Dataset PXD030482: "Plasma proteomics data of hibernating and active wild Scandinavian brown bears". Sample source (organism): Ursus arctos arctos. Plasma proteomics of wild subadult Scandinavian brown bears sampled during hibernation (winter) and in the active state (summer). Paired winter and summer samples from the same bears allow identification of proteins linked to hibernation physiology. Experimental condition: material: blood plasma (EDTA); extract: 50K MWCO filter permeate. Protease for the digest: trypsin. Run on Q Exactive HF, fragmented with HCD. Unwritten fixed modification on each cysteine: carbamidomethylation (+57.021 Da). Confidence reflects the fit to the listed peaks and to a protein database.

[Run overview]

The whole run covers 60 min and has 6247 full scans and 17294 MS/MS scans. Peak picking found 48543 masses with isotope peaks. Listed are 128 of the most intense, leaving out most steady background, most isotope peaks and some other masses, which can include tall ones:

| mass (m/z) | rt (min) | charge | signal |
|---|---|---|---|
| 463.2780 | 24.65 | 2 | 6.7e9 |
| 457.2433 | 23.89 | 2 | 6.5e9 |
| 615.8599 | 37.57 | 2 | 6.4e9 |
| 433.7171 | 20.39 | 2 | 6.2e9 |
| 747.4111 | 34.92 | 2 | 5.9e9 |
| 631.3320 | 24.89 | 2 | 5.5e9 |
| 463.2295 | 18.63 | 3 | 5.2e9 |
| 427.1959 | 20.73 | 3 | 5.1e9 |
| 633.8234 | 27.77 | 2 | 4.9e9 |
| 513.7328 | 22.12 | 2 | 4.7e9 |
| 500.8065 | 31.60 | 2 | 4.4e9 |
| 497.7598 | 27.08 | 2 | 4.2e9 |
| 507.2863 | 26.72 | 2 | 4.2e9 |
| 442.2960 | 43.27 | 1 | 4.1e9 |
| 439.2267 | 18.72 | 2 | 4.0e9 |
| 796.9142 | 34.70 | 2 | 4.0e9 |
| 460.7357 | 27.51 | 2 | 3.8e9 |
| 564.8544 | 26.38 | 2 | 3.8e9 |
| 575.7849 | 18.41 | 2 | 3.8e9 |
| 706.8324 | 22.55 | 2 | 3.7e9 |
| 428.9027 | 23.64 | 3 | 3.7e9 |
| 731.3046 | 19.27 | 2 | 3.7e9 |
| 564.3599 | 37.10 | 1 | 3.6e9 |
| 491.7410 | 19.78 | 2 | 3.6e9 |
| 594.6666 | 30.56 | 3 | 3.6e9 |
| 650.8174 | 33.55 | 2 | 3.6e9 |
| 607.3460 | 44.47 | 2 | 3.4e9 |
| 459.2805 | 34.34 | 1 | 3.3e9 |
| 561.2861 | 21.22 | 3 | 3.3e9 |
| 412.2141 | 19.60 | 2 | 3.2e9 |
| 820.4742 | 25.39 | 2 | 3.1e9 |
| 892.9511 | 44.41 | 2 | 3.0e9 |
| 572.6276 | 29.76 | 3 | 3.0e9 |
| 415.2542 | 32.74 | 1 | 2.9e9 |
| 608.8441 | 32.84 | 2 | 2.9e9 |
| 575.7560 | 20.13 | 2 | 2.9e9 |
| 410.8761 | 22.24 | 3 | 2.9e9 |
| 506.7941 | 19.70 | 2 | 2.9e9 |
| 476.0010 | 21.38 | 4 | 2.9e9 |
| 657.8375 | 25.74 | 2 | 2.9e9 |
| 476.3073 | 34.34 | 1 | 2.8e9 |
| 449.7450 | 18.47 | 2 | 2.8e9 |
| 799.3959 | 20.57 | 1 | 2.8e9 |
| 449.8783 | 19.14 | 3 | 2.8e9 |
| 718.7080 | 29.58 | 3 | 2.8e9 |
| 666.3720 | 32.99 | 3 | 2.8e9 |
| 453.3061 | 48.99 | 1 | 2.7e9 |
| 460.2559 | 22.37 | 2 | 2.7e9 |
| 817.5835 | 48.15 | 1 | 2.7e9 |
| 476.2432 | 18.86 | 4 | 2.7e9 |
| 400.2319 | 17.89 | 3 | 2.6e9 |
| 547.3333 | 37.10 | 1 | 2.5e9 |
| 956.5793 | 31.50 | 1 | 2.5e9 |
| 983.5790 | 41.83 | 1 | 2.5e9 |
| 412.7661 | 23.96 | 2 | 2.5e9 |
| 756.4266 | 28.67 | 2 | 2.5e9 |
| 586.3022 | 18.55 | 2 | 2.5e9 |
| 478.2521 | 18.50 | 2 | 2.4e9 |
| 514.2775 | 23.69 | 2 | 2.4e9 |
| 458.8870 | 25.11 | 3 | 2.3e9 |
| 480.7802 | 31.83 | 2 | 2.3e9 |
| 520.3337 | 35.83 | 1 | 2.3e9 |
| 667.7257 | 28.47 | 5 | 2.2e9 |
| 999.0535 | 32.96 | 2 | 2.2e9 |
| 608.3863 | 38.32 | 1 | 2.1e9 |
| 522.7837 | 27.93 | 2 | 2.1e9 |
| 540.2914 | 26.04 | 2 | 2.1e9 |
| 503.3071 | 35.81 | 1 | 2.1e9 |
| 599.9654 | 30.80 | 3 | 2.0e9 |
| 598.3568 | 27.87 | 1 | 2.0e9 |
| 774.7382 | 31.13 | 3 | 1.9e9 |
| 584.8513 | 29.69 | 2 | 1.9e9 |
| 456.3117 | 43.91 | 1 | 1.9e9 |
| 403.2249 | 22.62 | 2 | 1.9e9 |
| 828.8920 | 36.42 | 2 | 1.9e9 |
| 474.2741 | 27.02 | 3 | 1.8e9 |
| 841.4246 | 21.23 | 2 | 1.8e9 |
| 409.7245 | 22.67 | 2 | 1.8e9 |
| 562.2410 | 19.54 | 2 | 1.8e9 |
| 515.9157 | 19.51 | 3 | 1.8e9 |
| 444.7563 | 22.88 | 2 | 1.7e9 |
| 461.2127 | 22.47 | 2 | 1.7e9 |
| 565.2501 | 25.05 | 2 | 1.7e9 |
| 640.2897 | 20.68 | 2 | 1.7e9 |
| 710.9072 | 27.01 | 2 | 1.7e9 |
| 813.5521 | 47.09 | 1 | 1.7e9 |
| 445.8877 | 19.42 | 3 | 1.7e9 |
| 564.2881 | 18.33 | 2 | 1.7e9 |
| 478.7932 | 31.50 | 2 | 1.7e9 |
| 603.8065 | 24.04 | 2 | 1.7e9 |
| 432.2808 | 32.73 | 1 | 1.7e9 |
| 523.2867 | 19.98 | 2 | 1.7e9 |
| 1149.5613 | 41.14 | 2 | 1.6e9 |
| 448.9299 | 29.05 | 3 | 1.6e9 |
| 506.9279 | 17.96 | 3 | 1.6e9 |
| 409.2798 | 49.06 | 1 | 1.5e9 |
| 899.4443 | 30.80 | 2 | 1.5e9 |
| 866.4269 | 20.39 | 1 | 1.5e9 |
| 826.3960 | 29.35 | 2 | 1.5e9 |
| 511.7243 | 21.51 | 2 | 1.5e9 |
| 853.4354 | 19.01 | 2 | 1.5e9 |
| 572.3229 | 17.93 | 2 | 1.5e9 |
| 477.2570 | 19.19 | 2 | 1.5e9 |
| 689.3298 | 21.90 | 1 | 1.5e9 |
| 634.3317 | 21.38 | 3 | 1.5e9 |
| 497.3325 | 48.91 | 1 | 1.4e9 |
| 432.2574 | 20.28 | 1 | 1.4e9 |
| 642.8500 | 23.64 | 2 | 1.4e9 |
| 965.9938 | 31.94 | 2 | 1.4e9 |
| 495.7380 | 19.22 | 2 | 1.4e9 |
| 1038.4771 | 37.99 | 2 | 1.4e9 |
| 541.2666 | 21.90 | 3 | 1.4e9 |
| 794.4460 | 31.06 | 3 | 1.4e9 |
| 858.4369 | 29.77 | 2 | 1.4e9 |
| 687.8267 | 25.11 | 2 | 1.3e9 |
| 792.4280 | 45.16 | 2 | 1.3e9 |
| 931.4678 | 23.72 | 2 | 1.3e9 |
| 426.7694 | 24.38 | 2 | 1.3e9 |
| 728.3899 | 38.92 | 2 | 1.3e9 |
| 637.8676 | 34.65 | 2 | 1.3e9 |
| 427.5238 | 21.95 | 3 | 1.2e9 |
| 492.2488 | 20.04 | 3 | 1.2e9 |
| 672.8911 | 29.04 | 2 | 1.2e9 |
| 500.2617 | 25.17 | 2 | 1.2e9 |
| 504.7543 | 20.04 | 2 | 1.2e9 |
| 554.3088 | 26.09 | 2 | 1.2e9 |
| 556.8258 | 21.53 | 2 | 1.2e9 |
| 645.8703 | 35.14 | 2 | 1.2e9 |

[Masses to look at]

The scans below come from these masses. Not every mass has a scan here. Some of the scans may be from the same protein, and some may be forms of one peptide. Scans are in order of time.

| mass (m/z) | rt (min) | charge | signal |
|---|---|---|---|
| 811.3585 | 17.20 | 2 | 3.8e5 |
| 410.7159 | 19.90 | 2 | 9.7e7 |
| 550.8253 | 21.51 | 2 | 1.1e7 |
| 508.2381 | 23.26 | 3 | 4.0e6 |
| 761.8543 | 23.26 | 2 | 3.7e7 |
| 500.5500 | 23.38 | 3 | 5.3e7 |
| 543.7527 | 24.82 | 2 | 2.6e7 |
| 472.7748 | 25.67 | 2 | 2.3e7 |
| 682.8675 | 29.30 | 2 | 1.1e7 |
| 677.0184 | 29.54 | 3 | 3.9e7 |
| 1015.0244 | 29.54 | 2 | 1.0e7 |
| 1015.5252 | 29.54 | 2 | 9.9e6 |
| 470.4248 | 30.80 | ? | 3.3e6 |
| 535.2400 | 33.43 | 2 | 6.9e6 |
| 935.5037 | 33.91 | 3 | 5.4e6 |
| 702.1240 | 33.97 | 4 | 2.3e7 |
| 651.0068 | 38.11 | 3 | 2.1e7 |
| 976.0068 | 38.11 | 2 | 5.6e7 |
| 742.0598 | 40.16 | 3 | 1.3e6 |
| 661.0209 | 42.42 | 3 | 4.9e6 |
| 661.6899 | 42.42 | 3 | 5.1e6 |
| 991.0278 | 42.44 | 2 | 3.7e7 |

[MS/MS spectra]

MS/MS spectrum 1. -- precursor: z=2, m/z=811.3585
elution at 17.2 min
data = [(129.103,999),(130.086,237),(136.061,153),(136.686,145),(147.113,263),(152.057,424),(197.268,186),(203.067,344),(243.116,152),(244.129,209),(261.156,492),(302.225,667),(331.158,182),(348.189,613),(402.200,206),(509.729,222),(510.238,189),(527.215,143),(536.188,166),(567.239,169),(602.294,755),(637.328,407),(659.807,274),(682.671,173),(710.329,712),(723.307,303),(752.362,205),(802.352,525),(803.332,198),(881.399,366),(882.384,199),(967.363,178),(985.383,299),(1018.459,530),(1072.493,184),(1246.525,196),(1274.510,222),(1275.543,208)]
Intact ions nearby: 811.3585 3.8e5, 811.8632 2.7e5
Candidate sequences:
1. SDTN[Deamidated]GKHEDFAASNK	98%
Source protein: Apolipoprotein B-100 (APOB, A0A8M1F8I6, Ursus maritimus)
What each peak is: 129.103 [y1-18], 130.086 [y1-17], 147.113 [y1], 203.067 [b2], 244.129 [y2-17], 261.156 [y2], 331.158 [y3-17], 348.189 [y3], 402.200 [y4-17], 509.729 [y9^2], 602.294 [y11^2], 637.328 [y6], 659.807 [y12^2], 710.329 [y13^2], 723.307 [b7-18], 752.362 [y7], 802.352 [prec-18^2], 881.399 [y8], 967.363 [b9-18], 985.383 [b9], 1018.459 [y9], 1274.510 [b12]

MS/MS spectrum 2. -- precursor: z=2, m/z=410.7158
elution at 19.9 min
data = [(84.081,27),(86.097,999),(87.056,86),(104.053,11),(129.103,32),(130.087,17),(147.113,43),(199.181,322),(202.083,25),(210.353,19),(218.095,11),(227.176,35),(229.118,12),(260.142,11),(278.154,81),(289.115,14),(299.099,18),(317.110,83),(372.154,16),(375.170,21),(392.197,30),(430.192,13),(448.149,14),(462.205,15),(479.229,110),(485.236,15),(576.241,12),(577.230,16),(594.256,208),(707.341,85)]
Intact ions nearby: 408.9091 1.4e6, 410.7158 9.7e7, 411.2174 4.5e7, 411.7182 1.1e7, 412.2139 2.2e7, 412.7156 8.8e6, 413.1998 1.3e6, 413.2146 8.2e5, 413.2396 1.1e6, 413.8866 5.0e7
Candidate sequences:
1. LLDSNMK	99%
Source protein: Apolipoprotein B-100 (APOB, A0A8M1F8I6, Ursus maritimus)
What each peak is: 84.081 [Imm-K-17], 86.097 [Imm-L/I], 87.056 [Imm-N], 104.053 [Imm-M], 129.103 [y1-18], 130.087 [y1-17], 147.113 [y1], 199.181 [a2], 202.083 [internal SN], 227.176 [b2], 229.118 [internal LD], 260.142 [y2-18], 278.154 [y2], 289.115 [y5-17^2], 299.099 [internal DSN-18], 317.110 [internal DSN], 375.170 [y3-17], 392.197 [y3], 430.192 [internal LDSN], 448.149 [internal DSNM], 462.205 [y4-17], 479.229 [y4], 576.241 [y5-18], 577.230 [y5-17], 594.256 [y5], 707.341 [y6]

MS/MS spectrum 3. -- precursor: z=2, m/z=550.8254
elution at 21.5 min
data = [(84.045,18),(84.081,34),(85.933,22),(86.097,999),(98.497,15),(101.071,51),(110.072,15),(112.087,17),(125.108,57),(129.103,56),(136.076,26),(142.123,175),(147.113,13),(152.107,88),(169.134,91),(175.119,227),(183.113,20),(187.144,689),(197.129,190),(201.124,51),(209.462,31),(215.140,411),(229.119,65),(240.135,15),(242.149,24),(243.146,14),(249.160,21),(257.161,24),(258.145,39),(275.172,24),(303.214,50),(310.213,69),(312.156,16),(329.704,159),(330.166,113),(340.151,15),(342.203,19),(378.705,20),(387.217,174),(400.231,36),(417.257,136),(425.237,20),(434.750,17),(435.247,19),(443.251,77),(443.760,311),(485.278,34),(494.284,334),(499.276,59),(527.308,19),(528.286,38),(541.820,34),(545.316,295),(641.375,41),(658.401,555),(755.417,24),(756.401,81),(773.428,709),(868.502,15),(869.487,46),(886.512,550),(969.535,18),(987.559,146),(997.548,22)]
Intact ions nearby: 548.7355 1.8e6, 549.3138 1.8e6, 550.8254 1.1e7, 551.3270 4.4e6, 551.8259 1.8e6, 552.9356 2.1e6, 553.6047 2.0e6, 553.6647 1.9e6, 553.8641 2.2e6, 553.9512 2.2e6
Candidate sequences:
1. LTLDLQNKR	99%
Source protein: Apolipoprotein B-100 (APOB, A0A8M1F8I6, Ursus maritimus)
What each peak is: 84.045 [Imm-Q-17], 84.081 [Imm-K-17], 86.097 [Imm-L/I], 101.071 [Imm-Q], 112.087 [Imm-R-17], 175.119 [y1], 187.144 [a2], 197.129 [b2-18], 201.124 [internal LD-28], 215.140 [b2], 229.119 [internal LD], 242.149 [internal LQ], 243.146 [internal NK], 303.214 [y2], 310.213 [b3-18], 312.156 [internal TLD-18], 329.704 [y5^2], 330.166 [internal TLD], 342.203 [internal LDL], 378.705 [y6-17^2], 387.217 [y6^2], 400.231 [y3-17], 417.257 [y3], 425.237 [b4-18], 434.750 [y7-18^2], 435.247 [y7-17^2], 443.251 [b4], 443.760 [y7^2], 485.278 [y8-18^2], 494.284 [y8^2], 527.308 [y4-18], 528.286 [y4-17], 541.820 [prec-18^2], 545.316 [y4], 641.375 [y5-17], 658.401 [y5], 755.417 [y6-18], 756.401 [y6-17], 773.428 [y6], 868.502 [y7-18], 869.487 [y7-17], 886.512 [y7], 987.559 [y8]

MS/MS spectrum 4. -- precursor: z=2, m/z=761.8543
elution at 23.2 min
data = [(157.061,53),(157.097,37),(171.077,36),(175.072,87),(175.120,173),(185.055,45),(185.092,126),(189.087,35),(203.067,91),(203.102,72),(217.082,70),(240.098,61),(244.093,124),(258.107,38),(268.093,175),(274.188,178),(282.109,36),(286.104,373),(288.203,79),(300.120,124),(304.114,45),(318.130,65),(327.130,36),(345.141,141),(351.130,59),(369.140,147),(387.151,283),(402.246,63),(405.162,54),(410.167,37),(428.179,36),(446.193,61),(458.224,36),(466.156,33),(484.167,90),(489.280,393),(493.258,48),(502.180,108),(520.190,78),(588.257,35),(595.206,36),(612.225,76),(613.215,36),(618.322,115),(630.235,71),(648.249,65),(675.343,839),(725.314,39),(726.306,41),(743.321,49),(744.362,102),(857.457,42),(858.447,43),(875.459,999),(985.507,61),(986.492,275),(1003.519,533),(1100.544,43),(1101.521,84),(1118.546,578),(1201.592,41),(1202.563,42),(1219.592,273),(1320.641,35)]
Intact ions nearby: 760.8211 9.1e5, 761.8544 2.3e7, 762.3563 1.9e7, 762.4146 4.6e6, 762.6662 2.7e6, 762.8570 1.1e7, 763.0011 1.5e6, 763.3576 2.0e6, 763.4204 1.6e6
Candidate sequences:
1. DSTTDQLSGESNLR	99%
Source protein: Apolipoprotein B-100 (APOB, A0A8M1F8I6, Ursus maritimus)
What each peak is: 171.077 [internal ST-18], 175.072 [a2], 175.120 [y1], 185.055 [b2-18], 185.092 [internal TT-18], 189.087 [internal ST], 203.067 [b2], 203.102 [internal TT], 217.082 [internal TD], 244.093 [internal DQ], 286.104 [b3-18], 288.203 [y2], 300.120 [internal TTD-18], 304.114 [b3], 318.130 [internal TTD], 327.130 [internal TDQ-18], 345.141 [internal TDQ], 387.151 [b4-18], 402.246 [y3], 405.162 [b4], 458.224 [internal TDQL], 489.280 [y4], 493.258 [y9-18^2], 502.180 [b5-18], 520.190 [b5], 618.322 [y5], 630.235 [b6-18], 648.249 [b6], 675.343 [y6], 743.321 [b7-18], 744.362 [y7-18], 857.457 [y8-18], 875.459 [y8], 985.507 [y9-18], 986.492 [y9-17], 1003.519 [y9], 1100.544 [y10-18], 1101.521 [y10-17], 1118.546 [y10], 1201.592 [y11-18], 1202.563 [y11-17], 1219.592 [y11], 1320.641 [y12]

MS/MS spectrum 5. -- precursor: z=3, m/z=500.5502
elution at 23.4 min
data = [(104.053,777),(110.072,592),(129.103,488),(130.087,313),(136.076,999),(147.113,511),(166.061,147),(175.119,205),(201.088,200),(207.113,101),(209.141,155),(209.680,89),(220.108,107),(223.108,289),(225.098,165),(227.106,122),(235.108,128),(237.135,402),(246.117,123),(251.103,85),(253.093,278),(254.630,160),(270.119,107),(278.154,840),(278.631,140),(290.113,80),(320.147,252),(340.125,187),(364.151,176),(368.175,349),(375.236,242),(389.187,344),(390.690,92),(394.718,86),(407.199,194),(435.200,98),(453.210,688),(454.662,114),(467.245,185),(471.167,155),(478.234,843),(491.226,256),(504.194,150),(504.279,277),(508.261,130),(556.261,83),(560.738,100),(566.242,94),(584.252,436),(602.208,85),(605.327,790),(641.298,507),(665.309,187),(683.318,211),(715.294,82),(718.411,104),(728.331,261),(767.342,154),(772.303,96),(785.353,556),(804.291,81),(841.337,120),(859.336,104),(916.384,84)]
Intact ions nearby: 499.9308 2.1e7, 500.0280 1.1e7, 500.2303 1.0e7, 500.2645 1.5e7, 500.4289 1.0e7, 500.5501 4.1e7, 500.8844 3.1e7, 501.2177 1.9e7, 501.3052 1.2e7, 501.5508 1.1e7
Candidate sequences:
1. LSHDMMGSYAEMK	99%
Source protein: Apolipoprotein B-100 (APOB, A0A8M1F8I6, Ursus maritimus)
What each peak is: 104.053 [Imm-M], 110.072 [Imm-H], 129.103 [y1-18], 130.087 [y1-17], 136.076 [Imm-Y], 147.113 [y1], 201.088 [internal AE], 207.113 [internal YA-28], 223.108 [internal SY-28], 225.098 [internal SH], 227.106 [b4^2], 235.108 [internal YA], 251.103 [internal SY], 253.093 [internal HD], 278.154 [y2], 340.125 [internal SHD], 364.151 [internal YAE], 389.187 [y3-18], 407.199 [y3], 435.200 [b4-18], 453.210 [b4], 471.167 [internal SHDM], 478.234 [y4], 566.242 [b5-18], 584.252 [b5], 641.298 [y5], 715.294 [b6], 728.331 [y6], 767.342 [y7-18], 785.353 [y7], 841.337 [b8-18], 916.384 [y8]
Apparently also in the isolation window: MVHVSEPLTETVR/3 at m/z 499.93, with 175.119 [y1], 368.175 [b3], 375.236 [y3], 467.245 [b4], 504.279 [y4], 605.327 [y5], 683.318 [b6], 718.411 [y6]

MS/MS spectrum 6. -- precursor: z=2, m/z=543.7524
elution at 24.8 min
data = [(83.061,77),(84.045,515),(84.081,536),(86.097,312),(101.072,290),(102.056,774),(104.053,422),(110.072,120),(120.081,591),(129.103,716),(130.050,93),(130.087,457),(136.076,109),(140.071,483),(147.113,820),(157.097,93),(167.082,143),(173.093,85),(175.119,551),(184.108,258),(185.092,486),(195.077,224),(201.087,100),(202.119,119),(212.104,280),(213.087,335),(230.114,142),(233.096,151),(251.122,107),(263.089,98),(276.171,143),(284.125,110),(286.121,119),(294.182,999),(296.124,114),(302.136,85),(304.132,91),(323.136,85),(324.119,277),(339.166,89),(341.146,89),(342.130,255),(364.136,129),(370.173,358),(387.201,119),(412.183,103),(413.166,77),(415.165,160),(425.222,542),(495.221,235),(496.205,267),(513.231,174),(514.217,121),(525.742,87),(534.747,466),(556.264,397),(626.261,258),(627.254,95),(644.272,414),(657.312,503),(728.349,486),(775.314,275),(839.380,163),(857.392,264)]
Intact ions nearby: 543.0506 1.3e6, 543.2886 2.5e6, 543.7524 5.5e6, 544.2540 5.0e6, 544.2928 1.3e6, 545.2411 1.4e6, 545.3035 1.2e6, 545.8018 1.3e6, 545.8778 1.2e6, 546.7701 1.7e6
Candidate sequences:
1. QTEATMMFK	99%
Source protein: Apolipoprotein B-100 (APOB, A0A8M1F8I6, Ursus maritimus)
What each peak is: 84.045 [Imm-E-18], 84.081 [Imm-K-17], 101.072 [a1], 102.056 [Imm-E], 104.053 [Imm-M], 120.081 [Imm-F], 129.103 [y1-18], 130.087 [y1-17], 147.113 [y1], 173.093 [internal AT], 201.087 [internal EA], 202.119 [a2], 212.104 [b2-18], 213.087 [b2-17], 230.114 [b2], 233.096 [internal TM], 263.089 [internal MM], 276.171 [y2-18], 284.125 [internal TEA-18], 286.121 [internal ATM-18], 294.182 [y2], 302.136 [internal TEA], 304.132 [internal ATM], 341.146 [b3-18], 342.130 [b3-17], 364.136 [internal TMM], 412.183 [b4-18], 413.166 [b4-17], 425.222 [y3], 513.231 [b5-18], 514.217 [b5-17], 534.747 [prec-18^2], 556.264 [y4], 644.272 [b6-18], 657.312 [y5], 728.349 [y6], 775.314 [b7-18], 839.380 [y7-18], 857.392 [y7]

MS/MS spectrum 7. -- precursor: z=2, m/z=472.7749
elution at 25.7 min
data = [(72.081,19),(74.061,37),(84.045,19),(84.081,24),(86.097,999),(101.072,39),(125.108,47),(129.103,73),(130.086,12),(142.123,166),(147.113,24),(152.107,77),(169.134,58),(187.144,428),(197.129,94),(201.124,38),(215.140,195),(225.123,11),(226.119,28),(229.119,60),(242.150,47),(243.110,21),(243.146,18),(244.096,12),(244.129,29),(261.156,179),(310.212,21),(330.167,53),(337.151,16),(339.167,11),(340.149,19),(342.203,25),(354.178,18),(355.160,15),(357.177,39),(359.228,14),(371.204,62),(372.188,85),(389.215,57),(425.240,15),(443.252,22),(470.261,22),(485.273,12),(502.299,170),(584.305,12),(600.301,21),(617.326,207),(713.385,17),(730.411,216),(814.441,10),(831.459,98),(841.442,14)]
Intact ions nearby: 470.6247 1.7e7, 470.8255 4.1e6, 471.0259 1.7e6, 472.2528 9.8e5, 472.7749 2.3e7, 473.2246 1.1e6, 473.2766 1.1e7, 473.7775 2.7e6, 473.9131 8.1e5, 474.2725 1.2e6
Compared with scan 3, the neutral mass is about 156.10 Da lighter. The peaks in common include that scan's b2 and b4. Moved by the same mass: scan 3's y2 to 147.113 (y1 here), y3 to 261.156 (y2 here), y4 to 389.215 (y3 here), y5 to 502.299 (y4 here), y6 to 617.326 (y5 here).
Candidate sequences:
1. LTLDLQNK	99%
Source protein: Apolipoprotein B-100 (APOB, A0A8M1F8I6, Ursus maritimus)
What each peak is: 74.061 [Imm-T], 84.045 [Imm-Q-17], 84.081 [Imm-K-17], 86.097 [Imm-L/I], 101.072 [Imm-Q], 129.103 [y1-18], 130.086 [y1-17], 147.113 [y1], 187.144 [a2], 197.129 [b2-18], 201.124 [internal LD-28], 215.140 [b2], 229.119 [internal LD], 242.150 [internal LQ], 243.110 [internal QN], 243.146 [y2-18], 244.129 [y2-17], 261.156 [y2], 310.212 [b3-18], 330.167 [internal TLD], 342.203 [internal LDL], 357.177 [internal DLQ], 371.204 [y3-18], 372.188 [y3-17], 389.215 [y3], 425.240 [b4-18], 443.252 [b4], 470.261 [internal LDLQ], 485.273 [y4-17], 502.299 [y4], 600.301 [y5-17], 617.326 [y5], 713.385 [y6-17], 730.411 [y6], 831.459 [y7]

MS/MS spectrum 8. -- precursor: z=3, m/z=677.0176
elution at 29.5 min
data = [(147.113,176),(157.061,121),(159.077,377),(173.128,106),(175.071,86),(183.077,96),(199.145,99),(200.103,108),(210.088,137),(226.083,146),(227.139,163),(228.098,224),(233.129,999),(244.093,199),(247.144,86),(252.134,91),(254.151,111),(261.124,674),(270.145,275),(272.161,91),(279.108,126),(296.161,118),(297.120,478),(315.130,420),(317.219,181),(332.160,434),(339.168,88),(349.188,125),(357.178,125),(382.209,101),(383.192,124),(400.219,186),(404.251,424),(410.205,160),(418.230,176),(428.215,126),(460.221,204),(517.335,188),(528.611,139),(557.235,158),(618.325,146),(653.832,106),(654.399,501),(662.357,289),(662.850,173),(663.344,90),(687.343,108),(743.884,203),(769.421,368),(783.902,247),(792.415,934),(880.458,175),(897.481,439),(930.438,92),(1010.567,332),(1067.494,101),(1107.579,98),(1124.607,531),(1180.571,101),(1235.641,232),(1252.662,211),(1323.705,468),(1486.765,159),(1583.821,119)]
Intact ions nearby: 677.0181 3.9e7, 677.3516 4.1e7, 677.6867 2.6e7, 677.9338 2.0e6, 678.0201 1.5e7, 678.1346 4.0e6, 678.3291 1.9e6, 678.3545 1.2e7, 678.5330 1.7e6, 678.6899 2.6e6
Candidate sequences:
1. ASSSLPYAQNLQDHLSGLK	99%
Source protein: Apolipoprotein B-100 (APOB, A0A8M1F8I6, Ursus maritimus)
What each peak is: 147.113 [y1], 157.061 [internal SS-18], 159.077 [b2], 175.071 [internal SS], 200.103 [internal AQ], 228.098 [b3-18], 233.129 [internal PY-28], 244.093 [internal QD], 261.124 [internal PY], 315.130 [b4-18], 317.219 [y3], 332.160 [internal PYA], 357.178 [internal LQD], 404.251 [y4], 428.215 [b5-18], 460.221 [internal PYAQ], 517.335 [y5], 618.325 [y11-17^2], 654.399 [y6], 662.357 [y12^2], 687.343 [internal PYAQNL], 743.884 [y13^2], 769.421 [y7], 783.902 [y14-17^2], 792.415 [y14^2], 880.458 [y8-17], 897.481 [y8], 1010.567 [y9], 1107.579 [y10-17], 1124.607 [y10], 1235.641 [y11-17], 1252.662 [y11], 1323.705 [y12], 1486.765 [y13], 1583.821 [y14]

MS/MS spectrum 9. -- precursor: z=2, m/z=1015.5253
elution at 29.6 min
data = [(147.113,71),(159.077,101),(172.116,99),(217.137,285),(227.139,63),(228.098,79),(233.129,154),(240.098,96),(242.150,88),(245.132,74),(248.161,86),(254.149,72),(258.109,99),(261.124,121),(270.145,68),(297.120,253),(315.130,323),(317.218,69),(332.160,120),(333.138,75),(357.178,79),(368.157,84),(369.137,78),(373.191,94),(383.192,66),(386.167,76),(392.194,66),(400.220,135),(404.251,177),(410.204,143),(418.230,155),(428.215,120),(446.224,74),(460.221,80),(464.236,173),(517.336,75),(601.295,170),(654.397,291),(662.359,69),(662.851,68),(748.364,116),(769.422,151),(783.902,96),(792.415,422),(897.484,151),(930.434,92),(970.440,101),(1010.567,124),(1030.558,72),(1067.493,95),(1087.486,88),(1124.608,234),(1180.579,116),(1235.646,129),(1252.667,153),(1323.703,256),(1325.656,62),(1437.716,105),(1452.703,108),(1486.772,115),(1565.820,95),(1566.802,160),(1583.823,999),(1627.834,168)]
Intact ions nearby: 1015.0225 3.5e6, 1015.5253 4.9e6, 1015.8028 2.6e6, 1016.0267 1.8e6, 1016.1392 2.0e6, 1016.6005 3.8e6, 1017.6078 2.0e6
Candidate sequences:
1. ASSSLPYAQNLQDHLSGLK at M+1	99%
Source protein: Apolipoprotein B-100 (APOB, A0A8M1F8I6, Ursus maritimus)
What each peak is: 147.113 [y1], 159.077 [b2], 228.098 [b3-18], 233.129 [internal PY-28], 242.150 [internal LQ], 261.124 [internal PY], 315.130 [b4-18], 317.218 [y3], 332.160 [internal PYA], 333.138 [b4], 357.178 [internal LQD], 404.251 [y4], 418.230 [a5], 428.215 [b5-18], 446.224 [b5], 460.221 [internal PYAQ], 517.336 [y5], 654.397 [y6], 662.359 [y12^2], 769.422 [y7], 783.902 [y14-17^2], 792.415 [y14^2], 897.484 [y8], 1010.567 [y9], 1124.608 [y10], 1235.646 [y11-17], 1252.667 [y11], 1323.703 [y12], 1486.772 [y13], 1565.820 [y14-18], 1566.802 [y14-17], 1583.823 [y14]

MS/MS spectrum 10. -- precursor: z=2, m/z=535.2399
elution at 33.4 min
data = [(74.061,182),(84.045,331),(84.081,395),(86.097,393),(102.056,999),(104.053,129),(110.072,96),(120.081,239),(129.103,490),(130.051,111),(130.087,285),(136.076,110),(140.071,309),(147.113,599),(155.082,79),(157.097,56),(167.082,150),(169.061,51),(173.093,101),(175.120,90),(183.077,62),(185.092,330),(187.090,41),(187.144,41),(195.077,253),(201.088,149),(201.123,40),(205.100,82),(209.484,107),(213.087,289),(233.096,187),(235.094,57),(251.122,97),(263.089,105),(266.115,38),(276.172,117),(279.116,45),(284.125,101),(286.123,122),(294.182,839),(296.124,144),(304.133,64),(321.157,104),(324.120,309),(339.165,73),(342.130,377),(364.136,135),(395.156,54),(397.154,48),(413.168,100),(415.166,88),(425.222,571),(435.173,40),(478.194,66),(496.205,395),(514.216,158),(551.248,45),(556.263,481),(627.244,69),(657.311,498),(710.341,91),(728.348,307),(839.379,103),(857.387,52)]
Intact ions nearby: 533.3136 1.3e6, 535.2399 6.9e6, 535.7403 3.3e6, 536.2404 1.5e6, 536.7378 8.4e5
Compared with scan 6, this peptide measures about 17.02 Da lighter. The peaks in common include scan 6's y1, y2, y3, y4, y5, y6 and y7. Moved by the same mass: that scan's b2 to 213.087.
Candidate sequences:
1. [Gln->pyro-Glu]-QTEATMMFK	99%
Source protein: Apolipoprotein B-100 (APOB, A0A8M1F8I6, Ursus maritimus)
What each peak is: 74.061 [Imm-T], 84.045 [a1], 84.081 [Imm-K-17], 102.056 [Imm-E], 104.053 [Imm-M], 120.081 [Imm-F], 129.103 [y1-18], 130.087 [y1-17], 147.113 [y1], 155.082 [internal AT-18], 173.093 [internal AT], 183.077 [internal EA-18], 185.092 [a2], 195.077 [b2-18], 201.088 [internal EA], 205.100 [internal TM-28], 213.087 [b2], 233.096 [internal TM], 235.094 [internal MM-28], 251.122 [internal MF-28], 263.089 [internal MM], 276.172 [y2-18], 279.116 [internal MF], 286.123 [internal ATM-18], 294.182 [y2], 304.133 [internal ATM], 324.120 [b3-18], 342.130 [b3], 364.136 [internal TMM], 395.156 [b4-18], 413.168 [b4], 425.222 [y3], 435.173 [internal ATMM], 496.205 [b5-18], 514.216 [b5], 556.263 [y4], 627.244 [b6-18], 657.311 [y5], 710.341 [y6-18], 728.348 [y6], 839.379 [y7-18], 857.387 [y7]

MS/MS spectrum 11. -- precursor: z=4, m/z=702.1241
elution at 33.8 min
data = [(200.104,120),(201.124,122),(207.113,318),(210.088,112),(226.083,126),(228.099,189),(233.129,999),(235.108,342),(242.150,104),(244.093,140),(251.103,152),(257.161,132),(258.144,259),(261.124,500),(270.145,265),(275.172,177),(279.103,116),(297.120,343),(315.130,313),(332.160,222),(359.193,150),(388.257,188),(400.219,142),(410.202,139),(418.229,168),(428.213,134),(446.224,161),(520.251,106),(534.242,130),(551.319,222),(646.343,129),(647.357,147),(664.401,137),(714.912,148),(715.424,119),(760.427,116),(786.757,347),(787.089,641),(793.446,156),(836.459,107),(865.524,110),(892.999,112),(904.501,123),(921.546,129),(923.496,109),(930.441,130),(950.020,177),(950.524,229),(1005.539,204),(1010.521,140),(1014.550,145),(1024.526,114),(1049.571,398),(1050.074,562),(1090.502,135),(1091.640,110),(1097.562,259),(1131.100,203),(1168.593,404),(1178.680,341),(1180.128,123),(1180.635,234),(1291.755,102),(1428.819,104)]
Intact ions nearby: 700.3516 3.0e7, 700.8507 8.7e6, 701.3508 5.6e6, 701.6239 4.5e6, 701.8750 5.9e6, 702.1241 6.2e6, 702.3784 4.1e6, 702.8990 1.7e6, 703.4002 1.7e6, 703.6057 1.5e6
Candidate sequences:
1. ASSSLPYAQNLQDHLSGLKELYLQK at M+2	99%
Source protein: Apolipoprotein B-100 (APOB, A0A8M1F8I6, Ursus maritimus)
What each peak is: 228.099 [b3-18], 257.161 [y2-18], 258.144 [y2-17], 275.172 [y2], 315.130 [b4-18], 332.160 [internal PYA], 388.257 [y3], 418.229 [a5], 428.213 [b5-18], 446.224 [b5], 551.319 [y4], 664.401 [y5], 714.912 [y12^2], 786.757 [y20^3], 787.089 [y20^3 13C], 793.446 [y6], 836.459 [y14^2], 892.999 [y15^2], 904.501 [y7-17], 921.546 [y7], 950.020 [y16^2], 950.524 [y16^2 13C], 1005.539 [y17-17^2], 1049.571 [y18^2], 1050.074 [y18^2 13C], 1091.640 [y9], 1131.100 [y19^2], 1178.680 [y10], 1291.755 [y11], 1428.819 [y12]

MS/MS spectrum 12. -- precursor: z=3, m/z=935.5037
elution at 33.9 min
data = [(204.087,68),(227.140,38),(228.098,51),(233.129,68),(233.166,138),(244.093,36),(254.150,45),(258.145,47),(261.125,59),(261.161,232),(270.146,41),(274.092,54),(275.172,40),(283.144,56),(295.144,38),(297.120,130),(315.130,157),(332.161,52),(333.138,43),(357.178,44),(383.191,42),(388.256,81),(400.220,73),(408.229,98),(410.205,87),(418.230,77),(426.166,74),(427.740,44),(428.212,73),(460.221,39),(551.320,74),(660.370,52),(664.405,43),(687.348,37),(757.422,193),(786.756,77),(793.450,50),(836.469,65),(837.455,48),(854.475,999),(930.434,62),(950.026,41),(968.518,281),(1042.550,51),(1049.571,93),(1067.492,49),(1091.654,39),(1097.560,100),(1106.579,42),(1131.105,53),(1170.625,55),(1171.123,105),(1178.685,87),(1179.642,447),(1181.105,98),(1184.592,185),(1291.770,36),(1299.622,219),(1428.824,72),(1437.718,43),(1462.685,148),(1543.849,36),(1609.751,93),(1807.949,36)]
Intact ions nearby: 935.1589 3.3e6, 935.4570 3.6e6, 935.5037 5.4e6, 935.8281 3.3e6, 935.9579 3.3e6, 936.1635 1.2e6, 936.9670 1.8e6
Candidate sequences:
1. ASSSLPYAQNLQDHLSGLKELYLQK at M+1	90%
Source protein: Apolipoprotein B-100 (APOB, A0A8M1F8I6, Ursus maritimus)
What each peak is: 228.098 [b3-18], 258.145 [y2-17], 275.172 [y2], 315.130 [b4-18], 332.161 [internal PYA], 333.138 [b4], 357.178 [internal LQD], 388.256 [y3], 428.212 [b5-18], 460.221 [internal PYAQ], 551.320 [y4], 664.405 [y5], 687.348 [internal PYAQNL], 793.450 [y6], 836.469 [y14^2], 950.026 [y16^2], 1049.571 [y18^2], 1091.654 [y9], 1131.105 [y19^2], 1170.625 [y20-18^2], 1171.123 [y20-17^2], 1178.685 [y10], 1179.642 [y20^2], 1291.770 [y11], 1428.824 [y12], 1543.849 [y13]

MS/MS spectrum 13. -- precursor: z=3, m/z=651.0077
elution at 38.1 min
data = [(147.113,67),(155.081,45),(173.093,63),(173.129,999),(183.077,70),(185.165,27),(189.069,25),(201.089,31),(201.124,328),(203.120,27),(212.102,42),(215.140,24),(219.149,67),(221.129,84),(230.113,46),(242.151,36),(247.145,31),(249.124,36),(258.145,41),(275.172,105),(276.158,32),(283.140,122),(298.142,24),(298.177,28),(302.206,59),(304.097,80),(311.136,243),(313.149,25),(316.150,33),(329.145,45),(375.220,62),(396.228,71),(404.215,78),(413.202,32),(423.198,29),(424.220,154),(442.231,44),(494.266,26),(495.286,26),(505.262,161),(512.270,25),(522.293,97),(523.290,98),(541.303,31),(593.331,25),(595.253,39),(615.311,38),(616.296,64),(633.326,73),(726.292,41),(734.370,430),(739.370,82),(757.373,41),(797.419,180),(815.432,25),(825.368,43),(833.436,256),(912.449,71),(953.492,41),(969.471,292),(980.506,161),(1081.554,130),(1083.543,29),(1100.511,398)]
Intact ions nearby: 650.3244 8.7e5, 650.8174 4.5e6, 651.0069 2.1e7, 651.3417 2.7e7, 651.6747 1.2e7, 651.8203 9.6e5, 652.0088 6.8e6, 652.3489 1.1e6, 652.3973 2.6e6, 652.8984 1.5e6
Candidate sequences:
1. EAGALVDTLTFVTQTEGAK	99%
Source protein: Apolipoprotein B-100 (APOB, A0A8M1F8I6, Ursus maritimus)
What each peak is: 147.113 [y1], 173.093 [a2], 183.077 [b2-18], 201.089 [b2], 201.124 [y2-17], 215.140 [internal TL], 219.149 [internal FV-28], 221.129 [internal TF-28], 230.113 [a3], 242.151 [internal GAL], 247.145 [internal FV], 249.124 [internal TF], 258.145 [y3-17], 275.172 [y3], 298.142 [internal VDT-18], 311.136 [b4-18], 316.150 [internal VDT], 329.145 [b4], 404.215 [y4], 424.220 [b5-18], 442.231 [b5], 505.262 [y5], 523.290 [b6-18], 541.303 [b6], 615.311 [y6-18], 616.296 [y6-17], 633.326 [y6], 734.370 [y7], 739.370 [b8-18], 757.373 [b8], 815.432 [y8-18], 833.436 [y8], 953.492 [b10-18], 980.506 [y9], 1081.554 [y10]

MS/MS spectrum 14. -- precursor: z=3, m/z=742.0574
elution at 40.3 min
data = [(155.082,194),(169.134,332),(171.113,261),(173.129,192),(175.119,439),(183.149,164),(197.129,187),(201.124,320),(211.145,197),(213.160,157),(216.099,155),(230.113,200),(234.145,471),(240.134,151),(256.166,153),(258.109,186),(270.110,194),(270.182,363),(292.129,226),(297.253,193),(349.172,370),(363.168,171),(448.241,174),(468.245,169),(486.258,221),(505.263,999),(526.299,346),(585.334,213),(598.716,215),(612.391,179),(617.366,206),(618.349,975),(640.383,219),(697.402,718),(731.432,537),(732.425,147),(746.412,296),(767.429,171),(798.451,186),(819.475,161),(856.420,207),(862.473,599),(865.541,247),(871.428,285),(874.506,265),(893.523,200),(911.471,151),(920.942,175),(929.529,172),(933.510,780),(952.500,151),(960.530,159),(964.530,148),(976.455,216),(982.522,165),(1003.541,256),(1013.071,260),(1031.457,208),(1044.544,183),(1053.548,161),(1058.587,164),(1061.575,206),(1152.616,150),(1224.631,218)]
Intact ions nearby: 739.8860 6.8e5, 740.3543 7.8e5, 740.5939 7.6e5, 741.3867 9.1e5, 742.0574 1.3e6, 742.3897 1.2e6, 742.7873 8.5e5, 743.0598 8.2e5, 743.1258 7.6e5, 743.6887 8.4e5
Candidate sequences:
1. AALTEVSLGSAYQAMILGVDSK	99%
Source protein: Apolipoprotein B-100 (APOB, A0A8M1F8I6, Ursus maritimus)
What each peak is: 216.099 [internal GSA], 234.145 [y2], 256.166 [b3], 270.182 [internal LGV], 349.172 [y3], 363.168 [internal AYQ], 448.241 [y4], 468.245 [b5-18], 486.258 [b5], 505.263 [y5], 618.349 [y6], 731.432 [y7], 767.429 [b8-18], 862.473 [y8], 933.510 [y9], 982.522 [b11-18], 1044.544 [y10-17], 1061.575 [y10], 1224.631 [y11]

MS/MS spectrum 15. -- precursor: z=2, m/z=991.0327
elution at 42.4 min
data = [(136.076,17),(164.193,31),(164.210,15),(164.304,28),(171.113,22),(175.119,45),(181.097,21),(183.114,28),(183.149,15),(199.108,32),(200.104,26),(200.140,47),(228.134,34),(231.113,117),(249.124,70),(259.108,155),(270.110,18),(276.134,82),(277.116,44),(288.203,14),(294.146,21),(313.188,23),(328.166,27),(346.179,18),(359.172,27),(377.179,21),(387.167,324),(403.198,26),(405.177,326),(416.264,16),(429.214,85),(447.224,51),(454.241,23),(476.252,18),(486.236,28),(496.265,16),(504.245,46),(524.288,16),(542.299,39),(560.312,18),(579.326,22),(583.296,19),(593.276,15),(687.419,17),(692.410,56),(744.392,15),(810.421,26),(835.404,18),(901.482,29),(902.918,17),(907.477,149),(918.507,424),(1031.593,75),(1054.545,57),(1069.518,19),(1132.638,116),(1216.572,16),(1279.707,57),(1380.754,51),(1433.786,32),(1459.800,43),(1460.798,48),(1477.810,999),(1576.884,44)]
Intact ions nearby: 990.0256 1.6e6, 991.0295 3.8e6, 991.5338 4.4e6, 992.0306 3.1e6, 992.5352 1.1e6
Candidate sequences:
1. EFQVPTFTIPELYQLR	90%
Source protein: Apolipoprotein B-100 (APOB, A0A8M1F8I6, Ursus maritimus)
What each peak is: 136.076 [Imm-Y], 171.113 [internal PT-28], 175.119 [y1], 181.097 [internal PT-18], 199.108 [internal PT], 200.140 [internal QV-28], 228.134 [internal QV], 249.124 [a2], 259.108 [b2-18], 276.134 [internal FQ], 277.116 [b2], 288.203 [y2], 328.166 [internal PTF-18], 346.179 [internal PTF], 377.179 [a3], 387.167 [b3-18], 405.177 [b3], 416.264 [y3], 447.224 [internal PTFT], 476.252 [a4], 486.236 [b4-18], 504.245 [b4], 560.312 [internal PTFTI], 579.326 [y4], 692.410 [y5], 744.392 [internal PELYQL], 901.482 [y7-17], 918.507 [y7], 1031.593 [y8], 1132.638 [y9], 1279.707 [y10], 1380.754 [y11], 1459.800 [y12-18], 1460.798 [y12-18 13C], 1477.810 [y12], 1576.884 [y13]

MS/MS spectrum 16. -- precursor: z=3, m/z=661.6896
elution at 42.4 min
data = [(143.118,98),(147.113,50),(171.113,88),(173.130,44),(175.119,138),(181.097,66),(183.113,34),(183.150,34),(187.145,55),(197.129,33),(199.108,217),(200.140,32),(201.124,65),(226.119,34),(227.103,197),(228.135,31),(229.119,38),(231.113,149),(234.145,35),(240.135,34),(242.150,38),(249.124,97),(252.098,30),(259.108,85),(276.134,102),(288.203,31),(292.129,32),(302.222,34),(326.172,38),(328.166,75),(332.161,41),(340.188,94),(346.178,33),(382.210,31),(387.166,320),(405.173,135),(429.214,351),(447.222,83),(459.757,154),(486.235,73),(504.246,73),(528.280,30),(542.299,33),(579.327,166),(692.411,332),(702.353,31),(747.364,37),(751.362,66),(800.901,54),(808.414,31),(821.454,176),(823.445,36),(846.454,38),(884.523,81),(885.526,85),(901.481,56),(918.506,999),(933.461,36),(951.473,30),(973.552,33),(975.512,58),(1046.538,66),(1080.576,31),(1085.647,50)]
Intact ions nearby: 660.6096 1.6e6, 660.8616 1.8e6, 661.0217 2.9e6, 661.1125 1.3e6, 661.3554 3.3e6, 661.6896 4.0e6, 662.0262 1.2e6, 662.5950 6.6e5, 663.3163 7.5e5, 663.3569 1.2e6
Candidate sequences:
1. EFQVPTFTIPELYQLR at M+2	99%
Source protein: Apolipoprotein B-100 (APOB, A0A8M1F8I6, Ursus maritimus)
What each peak is: 171.113 [internal PT-28], 175.119 [y1], 181.097 [internal PT-18], 197.129 [internal VP], 199.108 [internal PT], 200.140 [internal QV-28], 227.103 [internal PE], 228.135 [internal QV], 242.150 [internal QL], 249.124 [a2], 259.108 [b2-18], 276.134 [internal FQ], 288.203 [y2], 292.129 [internal YQ], 328.166 [internal PTF-18], 340.188 [internal IPE], 346.178 [internal PTF], 387.166 [b3-18], 405.173 [b3], 447.222 [internal PTFT], 459.757 [y7^2], 486.235 [b4-18], 504.246 [b4], 579.327 [y4], 692.411 [y5], 702.353 [b6], 821.454 [y6], 901.481 [y7-17], 918.506 [y7]

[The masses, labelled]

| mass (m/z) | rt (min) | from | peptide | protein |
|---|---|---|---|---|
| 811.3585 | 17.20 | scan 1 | SDTN[Deamidated]GKHEDFAASNK | APOB |
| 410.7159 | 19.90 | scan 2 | LLDSNMK | APOB |
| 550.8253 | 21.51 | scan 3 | LTLDLQNKR | APOB |
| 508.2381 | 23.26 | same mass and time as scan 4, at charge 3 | DSTTDQLSGESNLR | APOB |
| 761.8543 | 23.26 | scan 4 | DSTTDQLSGESNLR | APOB |
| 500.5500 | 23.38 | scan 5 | LSHDMMGSYAEMK | APOB |
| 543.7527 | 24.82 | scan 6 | QTEATMMFK | APOB |
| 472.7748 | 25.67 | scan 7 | LTLDLQNK | APOB |
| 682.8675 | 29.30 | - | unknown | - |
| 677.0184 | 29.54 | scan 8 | ASSSLPYAQNLQDHLSGLK | APOB |
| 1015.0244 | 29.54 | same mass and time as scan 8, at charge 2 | ASSSLPYAQNLQDHLSGLK | APOB |
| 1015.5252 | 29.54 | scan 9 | ASSSLPYAQNLQDHLSGLK at M+1 | APOB |
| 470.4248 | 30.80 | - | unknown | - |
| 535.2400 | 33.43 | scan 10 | [Gln->pyro-Glu]-QTEATMMFK | APOB |
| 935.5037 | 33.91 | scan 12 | ASSSLPYAQNLQDHLSGLKELYLQK at M+1 | APOB |
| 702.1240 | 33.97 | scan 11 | ASSSLPYAQNLQDHLSGLKELYLQK at M+2 | APOB |
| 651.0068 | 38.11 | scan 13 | EAGALVDTLTFVTQTEGAK | APOB |
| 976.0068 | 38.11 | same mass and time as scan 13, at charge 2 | EAGALVDTLTFVTQTEGAK | APOB |
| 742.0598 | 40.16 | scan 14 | AALTEVSLGSAYQAMILGVDSK | APOB |
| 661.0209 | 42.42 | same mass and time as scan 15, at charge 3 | EFQVPTFTIPELYQLR | APOB |
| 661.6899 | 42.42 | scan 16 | EFQVPTFTIPELYQLR at M+2 | APOB |
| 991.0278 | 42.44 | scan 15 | EFQVPTFTIPELYQLR | APOB |

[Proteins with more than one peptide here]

- Scans 1, 2, 3, 4, 5, 6, 7, 8, 9, 10, 11, 12, 13, 14, 15 and 16: 12 peptides of Apolipoprotein B-100 (APOB, A0A8M1F8I6, Ursus maritimus). These scans cover residues 1019-1046, 1086-1094, 1235-1259, 1328-1343, 1424-1430, 1502-1515, 1566-1580, 1697-1718 and 1732-1744 of its 4441 residues.